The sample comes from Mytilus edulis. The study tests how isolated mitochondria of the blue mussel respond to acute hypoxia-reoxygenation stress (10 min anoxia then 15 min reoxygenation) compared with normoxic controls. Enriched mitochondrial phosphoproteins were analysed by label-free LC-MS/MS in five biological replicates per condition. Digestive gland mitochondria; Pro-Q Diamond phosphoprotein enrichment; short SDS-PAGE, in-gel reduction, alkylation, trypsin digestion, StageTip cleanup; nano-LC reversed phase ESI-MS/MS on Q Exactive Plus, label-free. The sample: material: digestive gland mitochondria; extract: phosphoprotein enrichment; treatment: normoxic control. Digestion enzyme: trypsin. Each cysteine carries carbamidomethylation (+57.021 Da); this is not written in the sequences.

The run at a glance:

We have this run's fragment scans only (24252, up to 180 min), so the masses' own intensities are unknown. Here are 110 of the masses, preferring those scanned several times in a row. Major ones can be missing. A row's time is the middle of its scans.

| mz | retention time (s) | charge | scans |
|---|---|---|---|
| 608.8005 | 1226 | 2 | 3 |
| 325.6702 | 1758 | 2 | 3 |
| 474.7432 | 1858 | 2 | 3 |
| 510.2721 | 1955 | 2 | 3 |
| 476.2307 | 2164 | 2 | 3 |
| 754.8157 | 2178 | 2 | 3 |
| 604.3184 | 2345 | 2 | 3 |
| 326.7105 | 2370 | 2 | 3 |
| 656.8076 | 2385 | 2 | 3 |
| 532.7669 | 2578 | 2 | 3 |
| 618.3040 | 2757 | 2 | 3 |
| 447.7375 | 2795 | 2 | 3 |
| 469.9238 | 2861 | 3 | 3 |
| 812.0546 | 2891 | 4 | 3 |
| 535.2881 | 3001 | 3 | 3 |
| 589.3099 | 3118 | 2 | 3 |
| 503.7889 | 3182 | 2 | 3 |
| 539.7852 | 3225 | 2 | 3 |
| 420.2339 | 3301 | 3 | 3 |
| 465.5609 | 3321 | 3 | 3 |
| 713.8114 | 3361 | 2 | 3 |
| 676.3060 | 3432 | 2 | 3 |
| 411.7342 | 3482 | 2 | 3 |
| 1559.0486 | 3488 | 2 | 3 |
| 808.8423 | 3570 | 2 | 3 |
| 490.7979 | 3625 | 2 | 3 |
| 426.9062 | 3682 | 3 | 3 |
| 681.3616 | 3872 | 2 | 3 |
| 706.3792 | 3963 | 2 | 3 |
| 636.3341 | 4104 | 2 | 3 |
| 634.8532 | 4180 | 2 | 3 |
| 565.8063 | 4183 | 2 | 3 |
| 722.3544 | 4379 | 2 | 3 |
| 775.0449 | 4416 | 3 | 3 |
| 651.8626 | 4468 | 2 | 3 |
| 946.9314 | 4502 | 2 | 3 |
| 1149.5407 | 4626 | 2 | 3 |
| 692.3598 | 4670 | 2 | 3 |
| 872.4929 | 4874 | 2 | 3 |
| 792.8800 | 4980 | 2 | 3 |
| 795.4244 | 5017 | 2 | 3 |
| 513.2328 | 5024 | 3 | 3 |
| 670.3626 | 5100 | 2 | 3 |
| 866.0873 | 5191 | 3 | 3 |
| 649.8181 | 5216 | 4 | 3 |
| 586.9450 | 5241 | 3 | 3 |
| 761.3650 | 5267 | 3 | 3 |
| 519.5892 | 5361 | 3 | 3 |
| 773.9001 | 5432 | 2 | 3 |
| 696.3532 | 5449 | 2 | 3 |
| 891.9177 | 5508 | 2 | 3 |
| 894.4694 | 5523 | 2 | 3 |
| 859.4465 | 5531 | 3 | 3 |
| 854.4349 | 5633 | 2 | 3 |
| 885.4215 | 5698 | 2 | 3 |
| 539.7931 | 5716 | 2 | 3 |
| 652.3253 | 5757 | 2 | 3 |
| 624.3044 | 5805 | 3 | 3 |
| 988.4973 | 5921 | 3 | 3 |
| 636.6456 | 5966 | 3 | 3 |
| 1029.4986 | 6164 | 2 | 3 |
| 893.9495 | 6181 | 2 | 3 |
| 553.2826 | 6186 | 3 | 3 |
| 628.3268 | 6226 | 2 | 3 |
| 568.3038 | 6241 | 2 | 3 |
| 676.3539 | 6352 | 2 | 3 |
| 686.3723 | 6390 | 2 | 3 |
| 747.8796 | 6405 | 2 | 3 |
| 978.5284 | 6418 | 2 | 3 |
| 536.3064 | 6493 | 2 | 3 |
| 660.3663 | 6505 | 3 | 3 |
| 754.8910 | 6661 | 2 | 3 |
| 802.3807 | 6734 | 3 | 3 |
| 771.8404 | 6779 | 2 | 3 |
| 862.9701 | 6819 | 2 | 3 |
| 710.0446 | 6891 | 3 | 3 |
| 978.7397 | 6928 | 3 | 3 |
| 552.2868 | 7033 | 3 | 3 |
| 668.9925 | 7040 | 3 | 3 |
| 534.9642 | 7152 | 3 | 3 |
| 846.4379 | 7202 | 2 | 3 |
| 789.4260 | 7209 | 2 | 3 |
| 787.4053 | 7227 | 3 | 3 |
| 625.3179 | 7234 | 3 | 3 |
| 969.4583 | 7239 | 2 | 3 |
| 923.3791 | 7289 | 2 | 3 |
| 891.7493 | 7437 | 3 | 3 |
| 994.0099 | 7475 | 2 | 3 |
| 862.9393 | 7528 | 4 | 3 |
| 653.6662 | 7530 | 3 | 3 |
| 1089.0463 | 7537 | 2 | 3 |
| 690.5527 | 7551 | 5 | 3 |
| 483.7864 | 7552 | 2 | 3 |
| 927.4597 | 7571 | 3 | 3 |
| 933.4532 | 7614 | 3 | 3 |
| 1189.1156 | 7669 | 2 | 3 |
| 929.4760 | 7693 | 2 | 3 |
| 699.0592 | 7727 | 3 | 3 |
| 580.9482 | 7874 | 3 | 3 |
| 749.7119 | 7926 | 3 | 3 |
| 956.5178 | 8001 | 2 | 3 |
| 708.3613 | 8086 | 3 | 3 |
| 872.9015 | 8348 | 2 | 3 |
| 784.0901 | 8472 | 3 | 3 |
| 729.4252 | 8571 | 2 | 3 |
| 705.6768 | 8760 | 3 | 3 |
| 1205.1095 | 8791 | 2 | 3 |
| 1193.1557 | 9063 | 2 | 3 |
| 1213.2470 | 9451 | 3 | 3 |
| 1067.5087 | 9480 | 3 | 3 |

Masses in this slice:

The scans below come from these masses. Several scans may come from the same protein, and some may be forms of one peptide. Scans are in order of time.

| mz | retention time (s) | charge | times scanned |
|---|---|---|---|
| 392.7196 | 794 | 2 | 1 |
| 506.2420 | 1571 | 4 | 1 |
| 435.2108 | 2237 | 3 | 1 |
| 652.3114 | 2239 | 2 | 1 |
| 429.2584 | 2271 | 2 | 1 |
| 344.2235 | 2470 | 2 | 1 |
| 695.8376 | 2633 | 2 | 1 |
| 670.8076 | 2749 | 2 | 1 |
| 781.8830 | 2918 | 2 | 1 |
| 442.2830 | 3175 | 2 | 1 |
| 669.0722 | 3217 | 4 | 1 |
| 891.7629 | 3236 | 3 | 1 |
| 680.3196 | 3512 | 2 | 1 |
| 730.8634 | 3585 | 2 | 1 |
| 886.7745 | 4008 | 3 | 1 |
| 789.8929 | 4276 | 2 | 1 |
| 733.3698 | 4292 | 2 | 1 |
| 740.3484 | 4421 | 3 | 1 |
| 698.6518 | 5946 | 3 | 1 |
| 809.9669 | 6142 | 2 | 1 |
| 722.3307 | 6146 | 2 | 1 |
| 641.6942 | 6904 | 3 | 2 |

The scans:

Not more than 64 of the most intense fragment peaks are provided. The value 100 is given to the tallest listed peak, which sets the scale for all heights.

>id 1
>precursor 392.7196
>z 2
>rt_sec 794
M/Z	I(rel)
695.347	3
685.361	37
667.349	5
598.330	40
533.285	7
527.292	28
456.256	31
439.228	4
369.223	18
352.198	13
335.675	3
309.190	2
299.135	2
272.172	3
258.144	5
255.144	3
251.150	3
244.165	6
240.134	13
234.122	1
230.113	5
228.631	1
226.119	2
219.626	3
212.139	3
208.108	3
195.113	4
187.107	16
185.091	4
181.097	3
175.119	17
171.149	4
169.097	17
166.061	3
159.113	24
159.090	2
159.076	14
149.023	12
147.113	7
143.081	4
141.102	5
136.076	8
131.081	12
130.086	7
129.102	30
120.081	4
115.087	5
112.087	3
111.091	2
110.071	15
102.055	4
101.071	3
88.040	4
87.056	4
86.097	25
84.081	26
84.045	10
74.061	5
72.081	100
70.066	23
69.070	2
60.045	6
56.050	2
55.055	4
Peak annotations: 72.081 -> immonium V, 598.330 -> y6, 685.361 -> y7, 456.256 -> y4, 527.292 -> y5, 159.113 -> a2, 70.066 -> immonium P, 369.223 -> y3, 169.097 -> b2-H2O, 175.119 -> y1, 187.107 -> b2, 159.076 -> internal SA, 240.134 -> b3-H2O, 352.198 -> y3-NH3, 131.081 -> internal SA-CO, 60.045 -> immonium S, 258.144 -> b3, 667.349 -> y7-H2O, 115.087 -> internal AA-CO, 230.113 -> internal SAA, 195.113 -> internal PP, 185.091 -> internal SP, 143.081 -> internal AA, 439.228 -> y4-NH3, 255.144 -> y2-NH3, 272.172 -> y2, 112.087 -> immonium R-NH3, 219.626 -> y4-H2O(2+), 228.631 -> y4(2+)
Matches: {"VSAASPPR": "firm, 99%"}

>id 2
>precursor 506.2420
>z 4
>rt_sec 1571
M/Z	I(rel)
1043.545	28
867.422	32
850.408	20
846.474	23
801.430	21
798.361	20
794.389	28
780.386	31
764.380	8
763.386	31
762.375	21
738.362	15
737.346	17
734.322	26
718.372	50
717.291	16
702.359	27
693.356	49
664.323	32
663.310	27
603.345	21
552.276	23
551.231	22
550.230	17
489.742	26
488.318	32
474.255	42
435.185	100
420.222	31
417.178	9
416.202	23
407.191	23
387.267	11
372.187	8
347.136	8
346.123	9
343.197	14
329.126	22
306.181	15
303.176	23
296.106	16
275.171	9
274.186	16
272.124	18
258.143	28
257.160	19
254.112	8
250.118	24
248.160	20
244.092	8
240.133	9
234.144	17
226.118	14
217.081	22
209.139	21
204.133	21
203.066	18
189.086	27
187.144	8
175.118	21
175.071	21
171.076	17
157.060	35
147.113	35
Peak annotations: 718.372 -> y6, 488.318 -> y4, 846.474 -> y7, 175.118 -> y1, 603.345 -> y5, 175.071 -> a2, 257.160 -> y2-NH3, 203.066 -> b2, 274.186 -> y2, 387.267 -> y3
Matches: {"SDSQEKDQEQKDDTLVR with an M+1 precursor": "firm, 98%"}

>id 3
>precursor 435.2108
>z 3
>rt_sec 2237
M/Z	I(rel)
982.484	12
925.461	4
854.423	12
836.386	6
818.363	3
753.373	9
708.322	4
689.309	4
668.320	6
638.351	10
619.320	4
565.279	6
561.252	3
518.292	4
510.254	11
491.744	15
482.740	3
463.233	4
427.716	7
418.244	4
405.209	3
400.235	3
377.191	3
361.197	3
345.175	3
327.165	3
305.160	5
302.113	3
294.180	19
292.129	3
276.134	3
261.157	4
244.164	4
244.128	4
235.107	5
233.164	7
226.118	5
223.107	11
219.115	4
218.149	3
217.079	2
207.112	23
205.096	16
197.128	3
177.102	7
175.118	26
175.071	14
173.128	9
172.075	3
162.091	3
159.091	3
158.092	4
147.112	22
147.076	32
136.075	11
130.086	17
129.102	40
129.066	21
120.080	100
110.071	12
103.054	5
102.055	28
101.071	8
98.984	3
Peak annotations: 120.080 -> immonium F, 129.102 -> y1-H2O, 147.076 -> a2, 102.055 -> immonium E, 207.112 -> internal SF-CO, 147.112 -> y1, 129.066 -> internal GA, 294.180 -> y2, 130.086 -> y1-NH3, 205.096 -> internal FG, 491.744 -> y9(2+), 175.071 -> b2, 982.484 -> y9, 854.423 -> y7, 510.254 -> y4, 638.351 -> y5, 753.373 -> y6, 101.071 -> internal GA-CO, 427.716 -> y7(2+), 177.102 -> internal FG-CO, 565.279 -> y10(2+), 235.107 -> internal SF, 925.461 -> y8, 463.233 -> y8(2+), 244.128 -> internal DK, 482.740 -> y9-H2O(2+), 292.129 -> internal SFG, 276.134 -> internal FGA, 405.209 -> y3-H2O, 327.165 -> internal TDK-H2O, 377.191 -> y6(2+), 345.175 -> internal TDK, 217.079 -> internal TD
Matches: {"SSFGATDKSEFK": "firm, 99%"}

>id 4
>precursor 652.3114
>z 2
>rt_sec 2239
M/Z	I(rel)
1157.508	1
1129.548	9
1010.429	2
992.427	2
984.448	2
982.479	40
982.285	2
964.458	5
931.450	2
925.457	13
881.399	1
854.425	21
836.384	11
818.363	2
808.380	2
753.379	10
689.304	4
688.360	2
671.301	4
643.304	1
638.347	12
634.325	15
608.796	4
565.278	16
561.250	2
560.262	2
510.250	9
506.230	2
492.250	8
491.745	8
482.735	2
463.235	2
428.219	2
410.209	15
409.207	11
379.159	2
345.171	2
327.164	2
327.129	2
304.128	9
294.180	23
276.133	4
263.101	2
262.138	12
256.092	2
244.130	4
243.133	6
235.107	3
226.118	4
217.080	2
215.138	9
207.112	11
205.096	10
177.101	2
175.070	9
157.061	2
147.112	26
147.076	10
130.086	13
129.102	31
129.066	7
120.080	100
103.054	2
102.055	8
The same neutral mass as scan 3, at another charge and at about the same time. Recurring here: that scan's y5, y6, y7, y8, y8(2+), y9, y9(2+) and y10(2+).
Peak annotations: 120.080 -> immonium F, 982.479 -> y9, 129.102 -> y1-H2O, 147.112 -> y1, 294.180 -> y2, 854.425 -> y7, 565.278 -> y10(2+), 925.457 -> y8, 130.086 -> y1-NH3, 638.347 -> y5, 207.112 -> internal SF-CO, 147.076 -> a2, 753.379 -> y6, 205.096 -> internal FG, 510.250 -> y4, 175.070 -> b2, 1129.548 -> y10, 304.128 -> b3-H2O, 492.250 -> y4-H2O, 491.745 -> y9(2+), 102.055 -> immonium E, 129.066 -> internal GA, 964.458 -> y9-H2O, 608.796 -> y11(2+), 244.130 -> internal DK, 276.133 -> internal FGA, 235.107 -> internal SF, 1010.429 -> b10, 379.159 -> b4, 177.101 -> internal FG-CO, 992.427 -> b10-H2O, 463.235 -> y8(2+), 157.061 -> b2-H2O, 482.735 -> y9-H2O(2+), 217.080 -> internal TD, 1157.508 -> b11, 643.304 -> precursor-H2O(2+), 881.399 -> b9
Matches: {"SSFGATDKSEFK": "firm, 99%"}

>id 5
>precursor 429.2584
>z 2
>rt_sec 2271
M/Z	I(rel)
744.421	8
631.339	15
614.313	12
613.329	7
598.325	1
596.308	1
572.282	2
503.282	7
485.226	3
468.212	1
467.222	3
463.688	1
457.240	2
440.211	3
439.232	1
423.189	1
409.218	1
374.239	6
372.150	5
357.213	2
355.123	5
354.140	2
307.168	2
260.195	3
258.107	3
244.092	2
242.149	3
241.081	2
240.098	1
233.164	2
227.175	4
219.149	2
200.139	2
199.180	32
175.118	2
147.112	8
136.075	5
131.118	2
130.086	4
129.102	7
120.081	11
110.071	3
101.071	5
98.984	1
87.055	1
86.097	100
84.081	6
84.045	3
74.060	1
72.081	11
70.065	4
Peak annotations: 86.097 -> immonium L/I, 199.180 -> a2, 631.339 -> y5, 614.313 -> y5-NH3, 744.421 -> y6, 147.112 -> y1, 129.102 -> y1-H2O, 613.329 -> y5-H2O, 503.282 -> y4, 84.081 -> immonium K-NH3, 374.239 -> y3, 372.150 -> internal QEN, 101.071 -> immonium Q, 227.175 -> b2, 130.086 -> y1-NH3, 258.107 -> internal QE, 84.045 -> immonium E-H2O, 242.149 -> internal LQ, 260.195 -> y2, 244.092 -> internal EN, 354.140 -> internal QEN-H2O, 357.213 -> y3-NH3, 307.168 -> y5-H2O(2+), 87.055 -> immonium N, 240.098 -> internal QE-H2O
Matches: {"LLQENIK": "firm, 99%"}

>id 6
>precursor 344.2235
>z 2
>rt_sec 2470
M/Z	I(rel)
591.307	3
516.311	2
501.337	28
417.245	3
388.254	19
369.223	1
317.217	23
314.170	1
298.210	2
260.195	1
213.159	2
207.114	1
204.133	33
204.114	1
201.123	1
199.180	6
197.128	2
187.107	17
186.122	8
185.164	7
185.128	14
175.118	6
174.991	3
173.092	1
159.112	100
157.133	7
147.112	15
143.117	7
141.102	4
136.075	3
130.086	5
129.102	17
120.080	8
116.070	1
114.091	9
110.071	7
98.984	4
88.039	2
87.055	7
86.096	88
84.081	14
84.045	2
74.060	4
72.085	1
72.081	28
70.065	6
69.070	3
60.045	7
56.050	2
Peak annotations: 159.112 -> a2, 86.096 -> immonium L/I, 204.133 -> y2, 501.337 -> y5, 72.081 -> immonium V, 317.217 -> y3, 388.254 -> y4, 129.102 -> y1-H2O, 187.107 -> b2, 147.112 -> y1, 84.081 -> immonium K-NH3, 185.128 -> internal IA, 186.122 -> y2-H2O, 157.133 -> internal IA-CO, 60.045 -> a1, 185.164 -> internal VI-CO, 130.086 -> y1-NH3, 213.159 -> internal VI, 298.210 -> internal IAL
Matches: {"SVIALGK": "firm, 98%"}

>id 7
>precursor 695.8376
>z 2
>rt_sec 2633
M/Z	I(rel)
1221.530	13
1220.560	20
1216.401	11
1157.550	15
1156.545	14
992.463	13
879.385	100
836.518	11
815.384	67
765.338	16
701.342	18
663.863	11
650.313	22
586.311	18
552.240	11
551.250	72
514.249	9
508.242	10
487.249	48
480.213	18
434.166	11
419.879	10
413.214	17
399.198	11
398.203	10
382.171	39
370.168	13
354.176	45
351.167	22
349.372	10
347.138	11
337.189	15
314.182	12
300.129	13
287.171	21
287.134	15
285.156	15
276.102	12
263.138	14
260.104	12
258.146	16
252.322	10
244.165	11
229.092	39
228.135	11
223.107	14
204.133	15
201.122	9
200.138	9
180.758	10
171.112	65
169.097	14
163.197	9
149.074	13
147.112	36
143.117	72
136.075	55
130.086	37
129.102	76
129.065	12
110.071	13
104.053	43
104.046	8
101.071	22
Peak annotations: 879.385 -> y8, 129.102 -> y1-H2O, 143.117 -> a2, 551.250 -> y5, 815.384 -> y8-CH4SO, 171.112 -> b2, 487.249 -> y5-CH4SO, 104.053 -> immonium M, 382.171 -> b5-NH3, 229.092 -> internal GGN, 130.086 -> y1-NH3, 147.112 -> y1, 351.167 -> y3, 650.313 -> y6, 101.071 -> internal AG-CO, 287.171 -> y3-CH4SO, 1220.560 -> y12, 480.213 -> y4, 701.342 -> y7-CH4SO, 765.338 -> y7, 285.156 -> b4, 204.133 -> y2, 992.463 -> y9, 300.129 -> internal AGGN, 129.065 -> internal AG, 228.135 -> b3, 399.198 -> b5, 200.138 -> a3
Matches: {"VAGGNINDVAEM[Oxidation]GK": "firm, 99%"}

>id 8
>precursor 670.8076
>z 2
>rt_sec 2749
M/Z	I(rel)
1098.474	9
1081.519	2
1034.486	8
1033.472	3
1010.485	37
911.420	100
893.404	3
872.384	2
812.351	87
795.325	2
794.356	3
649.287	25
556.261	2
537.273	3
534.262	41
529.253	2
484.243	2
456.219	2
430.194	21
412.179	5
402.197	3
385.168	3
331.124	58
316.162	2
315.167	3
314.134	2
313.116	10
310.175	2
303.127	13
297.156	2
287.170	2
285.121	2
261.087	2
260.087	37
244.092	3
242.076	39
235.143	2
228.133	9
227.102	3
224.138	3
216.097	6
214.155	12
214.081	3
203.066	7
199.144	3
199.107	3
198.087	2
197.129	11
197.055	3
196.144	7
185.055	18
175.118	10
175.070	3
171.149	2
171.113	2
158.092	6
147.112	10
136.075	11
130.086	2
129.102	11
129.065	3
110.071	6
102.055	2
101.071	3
Peak annotations: 911.420 -> y8, 812.351 -> y7, 331.124 -> b4, 534.262 -> y5, 242.076 -> b3-H2O, 260.087 -> b3, 1010.485 -> y9, 649.287 -> y6, 430.194 -> b5, 185.055 -> b2-H2O, 303.127 -> a4, 136.075 -> immonium Y, 313.116 -> b4-H2O, 175.118 -> y1, 228.133 -> internal GAV, 203.066 -> b2, 216.097 -> internal NT, 158.092 -> y1-NH3, 412.179 -> b5-H2O, 402.197 -> a5, 101.071 -> internal GA-CO, 315.167 -> internal SGAV, 199.144 -> internal VV, 129.065 -> internal GA, 893.404 -> y8-H2O, 175.070 -> a2, 795.325 -> y7-NH3, 171.149 -> internal VV-CO, 1081.519 -> y10, 316.162 -> y3-NH3, 198.087 -> internal NT-H2O, 171.113 -> internal AV
Matches: {"N[Deamidated]SGAVVYDSNTGR": "firm, 99%"}

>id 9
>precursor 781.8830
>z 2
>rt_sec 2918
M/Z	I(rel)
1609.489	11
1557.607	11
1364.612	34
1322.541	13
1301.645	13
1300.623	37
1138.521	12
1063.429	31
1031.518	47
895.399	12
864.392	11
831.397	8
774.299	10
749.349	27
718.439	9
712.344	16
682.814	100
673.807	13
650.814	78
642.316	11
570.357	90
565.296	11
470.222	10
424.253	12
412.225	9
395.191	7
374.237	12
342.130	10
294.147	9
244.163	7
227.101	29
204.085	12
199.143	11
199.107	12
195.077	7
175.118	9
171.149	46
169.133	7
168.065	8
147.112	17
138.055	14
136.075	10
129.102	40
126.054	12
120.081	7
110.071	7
Peak annotations: 682.814 -> y11(2+), 650.814 -> y11-CH4SO(2+), 171.149 -> a2, 129.102 -> y1-H2O, 1300.623 -> y11-CH4SO, 1364.612 -> y11, 147.112 -> y1, 712.344 -> internal PEDKLE, 673.807 -> y11-H2O(2+), 895.399 -> y7, 1138.521 -> y9, 199.143 -> b2, 470.222 -> internal PEDK, 342.130 -> internal PED, 294.147 -> y2, 395.191 -> y3
Matches: {"VVPEDKLEEETM[Oxidation]K": "firm, 99%"}

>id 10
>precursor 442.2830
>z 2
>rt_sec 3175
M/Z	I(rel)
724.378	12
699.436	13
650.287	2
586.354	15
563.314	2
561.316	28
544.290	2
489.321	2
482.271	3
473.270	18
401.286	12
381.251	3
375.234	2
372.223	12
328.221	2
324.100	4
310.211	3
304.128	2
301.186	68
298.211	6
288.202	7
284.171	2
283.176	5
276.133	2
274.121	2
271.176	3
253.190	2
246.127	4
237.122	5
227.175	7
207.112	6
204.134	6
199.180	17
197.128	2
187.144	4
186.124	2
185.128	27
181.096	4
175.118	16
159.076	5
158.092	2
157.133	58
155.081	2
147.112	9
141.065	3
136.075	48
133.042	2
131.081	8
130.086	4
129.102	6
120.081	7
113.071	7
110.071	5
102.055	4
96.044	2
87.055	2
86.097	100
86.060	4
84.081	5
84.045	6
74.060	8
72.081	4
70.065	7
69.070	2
Peak annotations: 86.097 -> immonium L/I, 301.186 -> y3, 157.133 -> a2, 185.128 -> b2, 473.270 -> y5, 199.180 -> internal II-CO, 586.354 -> y6, 699.436 -> y7, 372.223 -> y4, 147.112 -> y1, 74.060 -> immonium T, 227.175 -> internal II, 70.065 -> immonium P, 204.134 -> y2, 129.102 -> y1-H2O, 298.211 -> b3, 84.081 -> immonium K-NH3, 283.176 -> y3-H2O, 130.086 -> y1-NH3, 310.211 -> internal IIT-H2O, 155.081 -> internal PG, 328.221 -> internal IIT, 186.124 -> y2-H2O
Matches: {"AIIITAPGK": "firm, 99%"}

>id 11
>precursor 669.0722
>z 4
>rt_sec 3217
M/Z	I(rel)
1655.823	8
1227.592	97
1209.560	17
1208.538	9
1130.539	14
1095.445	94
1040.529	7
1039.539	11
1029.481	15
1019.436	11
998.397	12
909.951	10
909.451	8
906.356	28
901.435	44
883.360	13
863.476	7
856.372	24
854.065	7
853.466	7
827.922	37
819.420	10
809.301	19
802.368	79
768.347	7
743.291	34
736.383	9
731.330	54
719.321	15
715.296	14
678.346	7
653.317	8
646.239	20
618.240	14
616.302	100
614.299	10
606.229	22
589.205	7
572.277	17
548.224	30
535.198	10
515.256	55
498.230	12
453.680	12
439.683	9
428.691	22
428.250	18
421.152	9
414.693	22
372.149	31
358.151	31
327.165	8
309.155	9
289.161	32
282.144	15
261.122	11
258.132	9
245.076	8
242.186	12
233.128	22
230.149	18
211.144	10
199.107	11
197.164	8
Peak annotations: 616.302 -> y5, 1227.592 -> y11, 802.368 -> y7, 515.256 -> y4, 731.330 -> y6, 901.435 -> y8, 827.922 -> y15(2+), 743.291 -> internal PYCNAH, 289.161 -> y2, 856.372 -> b7, 428.691 -> b7(2+), 233.128 -> internal PY-CO, 606.229 -> internal PYCNA, 230.149 -> internal TK, 428.250 -> internal PTTK, 719.321 -> b6, 1130.539 -> y10, 498.230 -> y4-NH3, 1019.436 -> b8, 261.122 -> internal PY, 199.107 -> internal PT, 909.951 -> y16(2+) isotope, 535.198 -> internal PYCN, 211.144 -> b2, 614.299 -> y11(2+), 421.152 -> internal PYC, 309.155 -> internal PTQ-H2O, 258.132 -> y4(2+), 327.165 -> internal PTQ, 909.451 -> y16(2+), 678.346 -> y12(2+), 854.065 -> y22(3+)
Matches: {"LPYCNAHYPTTKPTQVADTPENR": "firm, 99%"}

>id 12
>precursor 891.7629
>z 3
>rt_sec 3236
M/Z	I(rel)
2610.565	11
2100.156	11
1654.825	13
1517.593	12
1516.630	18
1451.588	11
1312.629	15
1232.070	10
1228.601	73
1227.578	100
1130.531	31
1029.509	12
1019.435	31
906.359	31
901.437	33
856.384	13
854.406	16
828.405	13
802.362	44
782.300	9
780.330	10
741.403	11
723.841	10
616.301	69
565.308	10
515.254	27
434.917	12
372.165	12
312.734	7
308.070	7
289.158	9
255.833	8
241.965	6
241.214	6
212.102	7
The same neutral mass as scan 11, in a different charge state and at about the same time. Recurring here: scan 11's b8, y2, y4, y5, y7, y8, y10 and y11.
Peak annotations: 1227.578 -> y11, 616.301 -> y5, 802.362 -> y7, 901.437 -> y8, 1019.435 -> b8, 1130.531 -> y10, 515.254 -> y4, 856.384 -> b7, 1654.825 -> y15, 372.165 -> internal AHY, 1029.509 -> y9, 1232.070 -> y21(2+), 723.841 -> b12(2+), 289.158 -> y2
Matches: {"LPYCNAHYPTTKPTQVADTPENR": "firm, 99%"}

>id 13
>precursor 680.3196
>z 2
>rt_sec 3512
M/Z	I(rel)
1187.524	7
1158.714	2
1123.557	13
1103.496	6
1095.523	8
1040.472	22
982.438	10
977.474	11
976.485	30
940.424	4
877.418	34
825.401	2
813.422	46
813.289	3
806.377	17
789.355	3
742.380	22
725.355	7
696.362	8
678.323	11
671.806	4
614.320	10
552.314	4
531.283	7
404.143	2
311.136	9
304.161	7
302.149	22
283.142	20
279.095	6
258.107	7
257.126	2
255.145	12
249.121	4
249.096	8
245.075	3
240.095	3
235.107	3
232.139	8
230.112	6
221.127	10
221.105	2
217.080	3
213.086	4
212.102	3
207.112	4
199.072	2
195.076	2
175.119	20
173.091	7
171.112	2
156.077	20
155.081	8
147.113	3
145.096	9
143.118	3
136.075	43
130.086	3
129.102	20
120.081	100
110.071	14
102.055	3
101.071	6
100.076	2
Peak annotations: 120.081 -> immonium F, 813.422 -> y7-CH4SO, 136.075 -> immonium Y, 877.418 -> y7, 976.485 -> y8-CH4SO, 742.380 -> y6-CH4SO, 302.149 -> b3-H2O, 1040.472 -> y8, 175.119 -> y1, 283.142 -> internal FY-CO, 806.377 -> y6, 1123.557 -> y9-CH4SO, 678.323 -> y5, 221.127 -> internal TF-CO, 614.320 -> y5-CH4SO, 311.136 -> internal FY, 145.096 -> a2, 155.081 -> b2-H2O, 173.091 -> b2, 531.283 -> y4, 304.161 -> y2, 101.071 -> immonium Q, 671.806 -> precursor-NH3(2+), 249.121 -> internal TF, 207.112 -> internal YA-CO, 235.107 -> internal YA, 789.355 -> y6-NH3, 102.055 -> immonium E
Matches: {"ATFYAQM[Oxidation]NLER": "firm, 99%"}

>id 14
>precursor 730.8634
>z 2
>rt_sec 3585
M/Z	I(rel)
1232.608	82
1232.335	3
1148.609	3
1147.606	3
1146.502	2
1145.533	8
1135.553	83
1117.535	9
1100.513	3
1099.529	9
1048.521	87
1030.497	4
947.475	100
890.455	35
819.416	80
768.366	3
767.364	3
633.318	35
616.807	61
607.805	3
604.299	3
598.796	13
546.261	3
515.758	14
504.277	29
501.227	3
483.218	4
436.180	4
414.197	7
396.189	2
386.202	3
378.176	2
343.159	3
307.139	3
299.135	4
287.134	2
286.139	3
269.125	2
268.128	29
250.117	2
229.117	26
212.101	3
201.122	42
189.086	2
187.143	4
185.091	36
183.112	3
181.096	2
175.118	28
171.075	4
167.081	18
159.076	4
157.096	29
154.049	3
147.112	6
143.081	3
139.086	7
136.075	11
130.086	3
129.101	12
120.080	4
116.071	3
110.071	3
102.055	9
Peak annotations: 947.475 -> y9, 1048.521 -> y10, 1135.553 -> y11, 1232.608 -> y12, 819.416 -> y7, 616.807 -> y12(2+), 201.122 -> a2, 185.091 -> internal PS, 633.318 -> y5, 890.455 -> y8, 504.277 -> y4, 157.096 -> internal PS-CO, 268.128 -> internal PST-H2O, 175.118 -> y1, 229.117 -> b2, 167.081 -> internal PS-H2O, 515.758 -> y10-H2O(2+), 1117.535 -> y11-H2O, 102.055 -> immonium E, 414.197 -> internal PSTGA, 171.075 -> internal ST-H2O, 159.076 -> internal TG, 343.159 -> internal PSTG, 501.227 -> internal PSTGAS, 607.805 -> y12-H2O(2+), 286.139 -> internal PST, 189.086 -> internal ST, 287.134 -> y2-NH3
Matches: {"VEPSTGASVESLER": "firm, 99%"}

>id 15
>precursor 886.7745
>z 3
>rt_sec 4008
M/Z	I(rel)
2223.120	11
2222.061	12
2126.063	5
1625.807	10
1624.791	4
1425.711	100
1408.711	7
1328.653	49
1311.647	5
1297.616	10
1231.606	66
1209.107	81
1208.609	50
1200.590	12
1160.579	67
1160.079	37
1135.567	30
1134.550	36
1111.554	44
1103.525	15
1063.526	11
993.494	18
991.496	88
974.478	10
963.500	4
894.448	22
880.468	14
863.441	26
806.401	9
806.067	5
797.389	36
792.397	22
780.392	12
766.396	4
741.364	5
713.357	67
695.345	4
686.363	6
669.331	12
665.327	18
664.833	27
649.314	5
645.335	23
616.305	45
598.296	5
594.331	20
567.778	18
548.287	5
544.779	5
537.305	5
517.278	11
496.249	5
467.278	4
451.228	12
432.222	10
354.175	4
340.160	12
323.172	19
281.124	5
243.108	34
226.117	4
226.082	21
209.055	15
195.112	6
Peak annotations: 1425.711 -> y13, 1209.107 -> y22(2+) isotope, 713.357 -> y13(2+), 1160.579 -> y21(2+) isotope, 1231.606 -> y11, 1208.609 -> y22(2+), 1328.653 -> y12, 616.305 -> y11(2+), 1111.554 -> y20(2+), 1160.079 -> y21(2+), 1134.550 -> y10, 243.108 -> b2, 664.833 -> y12(2+), 645.335 -> internal PPPPQQ, 226.082 -> b2-NH3, 594.331 -> y5, 323.172 -> internal QPP, 567.778 -> y10(2+), 451.228 -> internal PPQQ, 780.392 -> y7, 669.331 -> internal PPQQFA, 340.160 -> b3, 2222.061 -> y20, 517.278 -> internal PPPPQ, 806.401 -> y22(3+) isotope, 195.112 -> internal PP, 806.067 -> y22(3+), 741.364 -> b7-H2O, 598.296 -> internal PPQQF, 1311.647 -> y12-NH3, 695.345 -> internal PPPQQF, 226.117 -> internal QP, 1624.791 -> y15, 354.175 -> internal PQQ
Matches: {"NQPPPPQQFAQPPPPQEADRFSGK": "good, 90%"}

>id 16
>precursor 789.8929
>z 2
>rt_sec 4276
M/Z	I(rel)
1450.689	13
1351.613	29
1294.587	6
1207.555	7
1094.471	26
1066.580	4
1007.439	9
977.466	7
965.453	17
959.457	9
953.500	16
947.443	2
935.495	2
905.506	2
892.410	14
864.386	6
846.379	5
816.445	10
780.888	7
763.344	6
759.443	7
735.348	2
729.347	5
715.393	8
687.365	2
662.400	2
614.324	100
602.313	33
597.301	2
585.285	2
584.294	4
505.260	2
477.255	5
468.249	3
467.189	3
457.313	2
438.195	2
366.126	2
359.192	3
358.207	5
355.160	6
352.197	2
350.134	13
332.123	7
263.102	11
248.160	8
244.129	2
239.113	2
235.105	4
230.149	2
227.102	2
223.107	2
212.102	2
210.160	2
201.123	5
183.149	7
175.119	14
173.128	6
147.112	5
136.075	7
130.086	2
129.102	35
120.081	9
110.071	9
Peak annotations: 614.324 -> y5, 1351.613 -> y12, 1094.471 -> y9, 965.453 -> b9, 175.119 -> y1, 892.410 -> y7, 1450.689 -> y13, 1007.439 -> y8, 1207.555 -> y10, 780.888 -> precursor-H2O(2+), 136.075 -> immonium Y, 1294.587 -> y11, 173.128 -> internal SI-CO, 729.347 -> y6, 201.123 -> internal SI, 597.301 -> y5-NH3, 687.365 -> b7, 947.443 -> b9-H2O, 244.129 -> internal VGS, 438.195 -> y7-NH3(2+), 210.160 -> b2-H2O, 366.126 -> internal SDY
Matches: {"KVGSISDYDPINDR": "firm, 99%"}
Probably co-isolated: FDSYLHTLPEQTK/2 at m/z 789.89, with 147.112 -> y1, 248.160 -> y2, 263.102 -> b2, 350.134 -> b3, 505.260 -> y4, 602.313 -> y5, 715.393 -> y6, 816.445 -> y7, 864.386 -> b7, 953.500 -> y8, 977.466 -> b8, 1066.580 -> y9

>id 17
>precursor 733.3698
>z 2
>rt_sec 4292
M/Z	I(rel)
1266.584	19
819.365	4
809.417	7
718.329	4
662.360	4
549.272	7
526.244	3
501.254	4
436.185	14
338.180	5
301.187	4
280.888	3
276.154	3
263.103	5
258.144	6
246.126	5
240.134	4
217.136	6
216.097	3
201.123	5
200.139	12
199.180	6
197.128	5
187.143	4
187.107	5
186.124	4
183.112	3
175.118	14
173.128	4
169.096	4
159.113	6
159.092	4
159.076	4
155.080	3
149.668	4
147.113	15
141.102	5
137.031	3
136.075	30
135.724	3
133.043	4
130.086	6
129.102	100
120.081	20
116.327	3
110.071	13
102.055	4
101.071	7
Peak annotations: 129.102 -> y1-H2O, 120.081 -> immonium F, 1266.584 -> y11, 147.113 -> y1, 436.185 -> y3, 200.139 -> b2, 549.272 -> y4, 809.417 -> y6, 258.144 -> y2-H2O, 130.086 -> y1-NH3, 102.055 -> immonium E, 240.134 -> b3-NH3, 662.360 -> y5, 133.043 -> immonium C(cam), 276.154 -> y2, 183.112 -> b2-NH3
Matches: {"AKGGDEVFLLCEK": "firm, 99%"}

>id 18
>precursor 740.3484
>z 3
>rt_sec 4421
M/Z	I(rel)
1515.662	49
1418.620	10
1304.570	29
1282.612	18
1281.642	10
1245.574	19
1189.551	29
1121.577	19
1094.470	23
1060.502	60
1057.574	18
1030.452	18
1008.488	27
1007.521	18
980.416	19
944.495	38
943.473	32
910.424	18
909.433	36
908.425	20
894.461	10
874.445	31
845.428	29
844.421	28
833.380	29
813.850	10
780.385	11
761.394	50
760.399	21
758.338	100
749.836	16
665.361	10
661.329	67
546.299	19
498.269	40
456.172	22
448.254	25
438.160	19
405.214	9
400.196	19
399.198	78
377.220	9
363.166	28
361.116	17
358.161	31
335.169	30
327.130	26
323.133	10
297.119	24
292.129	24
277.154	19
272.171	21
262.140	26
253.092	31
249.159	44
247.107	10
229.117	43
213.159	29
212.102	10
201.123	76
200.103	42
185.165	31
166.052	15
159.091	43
Peak annotations: 758.338 -> y13(2+), 399.198 -> y3, 661.329 -> y5, 1060.502 -> y9, 1515.662 -> y13, 200.103 -> b3, 498.269 -> y4, 874.445 -> y7, 335.169 -> a4, 1189.551 -> y10, 1304.570 -> y11, 363.166 -> b4, 327.130 -> internal PND, 262.140 -> y2, 292.129 -> internal GAY, 456.172 -> internal EPND, 760.399 -> y6, 400.196 -> internal YVH, 1418.620 -> y12, 813.850 -> y14-H2O(2+), 405.214 -> internal GAYL
Matches: {"AGAYLVEPNDEGENVYVHDK": "firm, 99%"}
Probably co-isolated: DIELVM[Oxidation]SQANVSR/2 at m/z 739.37, with 229.117 -> b2, 358.161 -> b3, 546.299 -> y5, 761.394 -> y7, 908.425 -> y8

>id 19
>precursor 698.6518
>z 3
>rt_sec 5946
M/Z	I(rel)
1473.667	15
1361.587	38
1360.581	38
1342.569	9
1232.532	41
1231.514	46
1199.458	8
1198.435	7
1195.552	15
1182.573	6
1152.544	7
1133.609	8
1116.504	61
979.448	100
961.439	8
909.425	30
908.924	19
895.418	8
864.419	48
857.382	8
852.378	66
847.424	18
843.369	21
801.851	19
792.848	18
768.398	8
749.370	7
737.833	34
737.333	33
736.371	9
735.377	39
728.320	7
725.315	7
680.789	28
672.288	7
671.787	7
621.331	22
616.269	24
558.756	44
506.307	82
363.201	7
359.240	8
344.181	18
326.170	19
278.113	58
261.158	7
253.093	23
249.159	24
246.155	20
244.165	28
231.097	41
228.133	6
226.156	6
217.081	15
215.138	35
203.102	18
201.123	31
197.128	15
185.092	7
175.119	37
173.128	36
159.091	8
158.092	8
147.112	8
Peak annotations: 979.448 -> y8, 506.307 -> y4, 852.378 -> y14(2+), 1116.504 -> y9, 278.113 -> b3, 864.419 -> y7, 558.756 -> y9(2+), 231.097 -> internal TE, 735.377 -> y6, 1361.587 -> y11 isotope, 1360.581 -> y11, 175.119 -> y1, 215.138 -> internal LT, 737.833 -> y12(2+) isotope, 737.333 -> y12(2+), 909.425 -> y15(2+) isotope, 680.789 -> y11(2+), 616.269 -> y10(2+), 253.093 -> internal DH, 621.331 -> y5, 843.369 -> y14-H2O(2+), 246.155 -> y2, 326.170 -> internal LTE-H2O, 908.924 -> y15(2+), 801.851 -> y13(2+), 203.102 -> internal TE-CO, 792.848 -> y13-H2O(2+), 344.181 -> internal LTE, 197.128 -> internal LT-H2O, 1473.667 -> y12, 1342.569 -> y11-H2O, 359.240 -> y3, 961.439 -> y8-H2O, 158.092 -> y1-NH3, 672.288 -> y11-H2O(2+) isotope, 671.787 -> y11-H2O(2+), 261.158 -> internal FI, 728.320 -> y12-H2O(2+)
Matches: {"GGYLTEIEDHDENDFIAR": "firm, 99%"}

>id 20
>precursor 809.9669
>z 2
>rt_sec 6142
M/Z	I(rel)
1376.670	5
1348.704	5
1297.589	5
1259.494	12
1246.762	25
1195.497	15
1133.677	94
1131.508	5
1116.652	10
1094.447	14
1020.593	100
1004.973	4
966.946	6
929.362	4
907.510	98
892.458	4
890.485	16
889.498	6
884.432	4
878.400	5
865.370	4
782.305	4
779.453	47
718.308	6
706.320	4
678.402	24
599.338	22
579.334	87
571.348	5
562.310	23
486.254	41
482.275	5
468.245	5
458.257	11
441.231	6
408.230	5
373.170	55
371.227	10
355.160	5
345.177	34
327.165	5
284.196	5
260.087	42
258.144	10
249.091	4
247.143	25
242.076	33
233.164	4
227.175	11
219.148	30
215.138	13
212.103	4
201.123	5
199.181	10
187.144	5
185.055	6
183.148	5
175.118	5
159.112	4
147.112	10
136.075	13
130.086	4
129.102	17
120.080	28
Peak annotations: 1020.593 -> y9, 907.510 -> y8, 1133.677 -> y10, 579.334 -> y5, 373.170 -> b4, 779.453 -> y7, 260.087 -> b3, 486.254 -> b5, 345.177 -> a4, 242.076 -> b3-H2O, 1246.762 -> y11, 678.402 -> y6, 562.310 -> y5-NH3, 599.338 -> b6, 890.485 -> y8-NH3, 227.175 -> internal LI, 458.257 -> a5, 258.144 -> internal SGL, 199.181 -> internal LI-CO, 1116.652 -> y10-NH3, 371.227 -> internal SGLI, 185.055 -> b2-H2O, 889.498 -> y8-H2O, 175.118 -> y1, 468.245 -> b5-H2O, 284.196 -> internal GLI, 355.160 -> b4-H2O, 201.123 -> internal TV, 408.230 -> y3-NH3
Matches: {"DSGLILLQTVPGHIR": "firm, 99%"}

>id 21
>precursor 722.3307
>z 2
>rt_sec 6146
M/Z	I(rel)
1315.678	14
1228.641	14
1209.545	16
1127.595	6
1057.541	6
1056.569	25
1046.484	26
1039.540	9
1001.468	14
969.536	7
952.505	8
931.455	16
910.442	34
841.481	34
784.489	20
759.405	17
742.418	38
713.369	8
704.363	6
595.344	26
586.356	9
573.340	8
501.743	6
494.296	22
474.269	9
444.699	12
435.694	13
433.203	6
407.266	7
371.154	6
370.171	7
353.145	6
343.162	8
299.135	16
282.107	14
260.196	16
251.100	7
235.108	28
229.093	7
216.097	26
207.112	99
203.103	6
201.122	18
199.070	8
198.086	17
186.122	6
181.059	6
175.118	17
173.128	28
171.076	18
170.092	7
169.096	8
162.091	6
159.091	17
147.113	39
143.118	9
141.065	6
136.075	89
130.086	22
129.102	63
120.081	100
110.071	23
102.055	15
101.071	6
Peak annotations: 120.081 -> immonium F, 207.112 -> a2, 136.075 -> immonium Y, 129.102 -> y1-H2O, 147.113 -> y1, 235.108 -> b2, 1046.484 -> y9, 130.086 -> y1-NH3, 759.405 -> y6, 159.091 -> immonium W, 931.455 -> y8, 1209.545 -> y10, 474.269 -> y4, 573.340 -> y5, 229.093 -> internal NN, 370.171 -> a3
Matches: {"SFYDGDWVNNVK": "firm, 99%"}

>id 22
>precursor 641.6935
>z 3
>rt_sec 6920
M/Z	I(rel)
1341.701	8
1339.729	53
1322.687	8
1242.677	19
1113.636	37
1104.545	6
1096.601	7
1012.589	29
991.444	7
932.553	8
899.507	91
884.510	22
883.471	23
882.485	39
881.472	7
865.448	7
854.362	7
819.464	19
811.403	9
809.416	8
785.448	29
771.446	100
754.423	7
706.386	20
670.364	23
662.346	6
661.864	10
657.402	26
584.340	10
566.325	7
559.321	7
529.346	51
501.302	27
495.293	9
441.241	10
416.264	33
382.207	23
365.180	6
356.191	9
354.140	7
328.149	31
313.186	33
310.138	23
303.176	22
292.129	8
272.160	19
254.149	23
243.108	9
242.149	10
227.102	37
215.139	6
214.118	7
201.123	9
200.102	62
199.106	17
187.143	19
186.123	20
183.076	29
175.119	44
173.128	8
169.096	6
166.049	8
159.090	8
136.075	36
Peak annotations: 771.446 -> y6, 899.507 -> y7, 200.102 -> b2, 1339.729 -> y11, 529.346 -> y4, 175.119 -> y1, 882.485 -> y7-NH3, 1113.636 -> y9, 227.102 -> internal PE, 313.186 -> b3, 416.264 -> y3, 328.149 -> internal PET, 1012.589 -> y8, 183.076 -> b2-NH3, 657.402 -> y5, 254.149 -> internal LAS-H2O, 310.138 -> internal PET-H2O, 670.364 -> y11(2+), 303.176 -> y2, 187.143 -> internal TL-CO, 272.160 -> internal LAS, 1242.677 -> y10, 199.106 -> internal PE-CO, 242.149 -> internal QL, 584.340 -> b6, 243.108 -> internal QN, 201.123 -> internal SL, 356.191 -> internal LQN, 173.128 -> internal SL-CO, 566.325 -> b6-H2O, 1096.601 -> y9-NH3, 754.423 -> y6-NH3, 215.139 -> internal TL
Matches: {"AQLASLPETLQNQLLQR": "firm, 99%"}

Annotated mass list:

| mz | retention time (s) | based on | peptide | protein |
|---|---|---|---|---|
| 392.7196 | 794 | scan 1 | VSAASPPR | LIM and SH3 domain protein Lasp,LIM zinc-binding domain-containing Nebulette,LIM and SH3 domain protein 1 (A0A8S3SQT2) |
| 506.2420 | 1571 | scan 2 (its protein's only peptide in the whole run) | SDSQEKDQEQKDDTLVR with an M+1 precursor | Anion exchange protein (A0A8S3R8E4) (rests on one peptide) |
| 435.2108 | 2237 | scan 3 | SSFGATDKSEFK | Uncharacterized protein (A0A8S3U1C7) |
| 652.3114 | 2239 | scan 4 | SSFGATDKSEFK | Uncharacterized protein (A0A8S3U1C7) |
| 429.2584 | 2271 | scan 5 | LLQENIK | Tetraspanin (A0A8S3V7D8) |
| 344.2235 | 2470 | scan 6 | SVIALGK | Enoyl-CoA hydratase domain-containing protein 3, mitochondrial (A0A8S3TPF0) |
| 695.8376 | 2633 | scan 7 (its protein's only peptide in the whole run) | VAGGNINDVAEM[Oxidation]GK | TXNDC10 (A0A8S3SI76) (rests on one peptide) |
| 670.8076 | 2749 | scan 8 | N[Deamidated]SGAVVYDSNTGR | LIM and SH3 domain protein Lasp,LIM zinc-binding domain-containing Nebulette,LIM and SH3 domain protein 1 (A0A8S3SQT2) |
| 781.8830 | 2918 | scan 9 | VVPEDKLEEETM[Oxidation]K | Enoyl-CoA hydratase domain-containing protein 3, mitochondrial (A0A8S3TPF0) |
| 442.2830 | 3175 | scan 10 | AIIITAPGK | Enoyl-CoA hydratase domain-containing protein 3, mitochondrial (A0A8S3TPF0) |
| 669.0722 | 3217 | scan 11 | LPYCNAHYPTTKPTQVADTPENR | LIM and SH3 domain protein Lasp,LIM zinc-binding domain-containing Nebulette,LIM and SH3 domain protein 1 (A0A8S3SQT2) |
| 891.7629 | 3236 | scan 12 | LPYCNAHYPTTKPTQVADTPENR | LIM and SH3 domain protein Lasp,LIM zinc-binding domain-containing Nebulette,LIM and SH3 domain protein 1 (A0A8S3SQT2) |
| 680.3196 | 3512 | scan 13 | ATFYAQM[Oxidation]NLER | Enoyl-CoA hydratase domain-containing protein 3, mitochondrial (A0A8S3TPF0) |
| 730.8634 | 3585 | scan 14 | VEPSTGASVESLER | Uncharacterized protein (A0A8S3U1C7) |
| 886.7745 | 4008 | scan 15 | NQPPPPQQFAQPPPPQEADRFSGK | LIM and SH3 domain protein Lasp,LIM zinc-binding domain-containing Nebulette,LIM and SH3 domain protein 1 (A0A8S3SQT2) |
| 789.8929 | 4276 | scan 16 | KVGSISDYDPINDR | LIM and SH3 domain protein Lasp,LIM zinc-binding domain-containing Nebulette,LIM and SH3 domain protein 1 (A0A8S3SQT2) |
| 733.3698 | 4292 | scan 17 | AKGGDEVFLLCEK | REL (A0A8S3PVQ6) |
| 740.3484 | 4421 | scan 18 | AGAYLVEPNDEGENVYVHDK | MRC (A0A8S3S7L2) |
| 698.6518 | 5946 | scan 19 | GGYLTEIEDHDENDFIAR | MRC (A0A8S3S7L2) |
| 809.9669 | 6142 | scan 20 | DSGLILLQTVPGHIR | SLC30A1 (A0A8S3VLJ6) |
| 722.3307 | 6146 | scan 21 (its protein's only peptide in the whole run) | SFYDGDWVNNVK | Radial spoke head 10 homolog B,Radial spoke head 10 homolog B2 (A0A8S3TUN3) (rests on one peptide) |
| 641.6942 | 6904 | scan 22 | AQLASLPETLQNQLLQR | REL (A0A8S3PVQ6) |

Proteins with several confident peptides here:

- Scans 1, 8, 11, 12, 15 and 16: 5 peptides of LIM and SH3 domain protein Lasp,LIM zinc-binding domain-containing Nebulette,LIM and SH3 domain protein 1 (MEDL_34503, A0A8S3SQT2). These scans cover residues 50-72, 166-173, 235-247, 256-269 and 286-309 of its 354 residues.
- Scans 3, 4 and 14: 2 peptides of Uncharacterized protein (MEDL_52013, A0A8S3U1C7). These scans cover residues 260-271 and 310-323 of its 371 residues.
- Scans 6, 9, 10 and 13: 4 peptides of Enoyl-CoA hydratase domain-containing protein 3, mitochondrial (MEDL_43579, A0A8S3TPF0). These scans cover residues 78-86, 208-220 and 231-248 of its 1520 residues.
- Scans 17 and 22: 2 peptides of REL (MEDL_2397, A0A8S3PVQ6). These scans cover residues 279-291 and 468-484 of its 597 residues.
- Scans 18 and 19: 2 peptides of MRC (MEDL_28223, A0A8S3S7L2). These scans cover residues 52-69 and 187-206 of its 359 residues.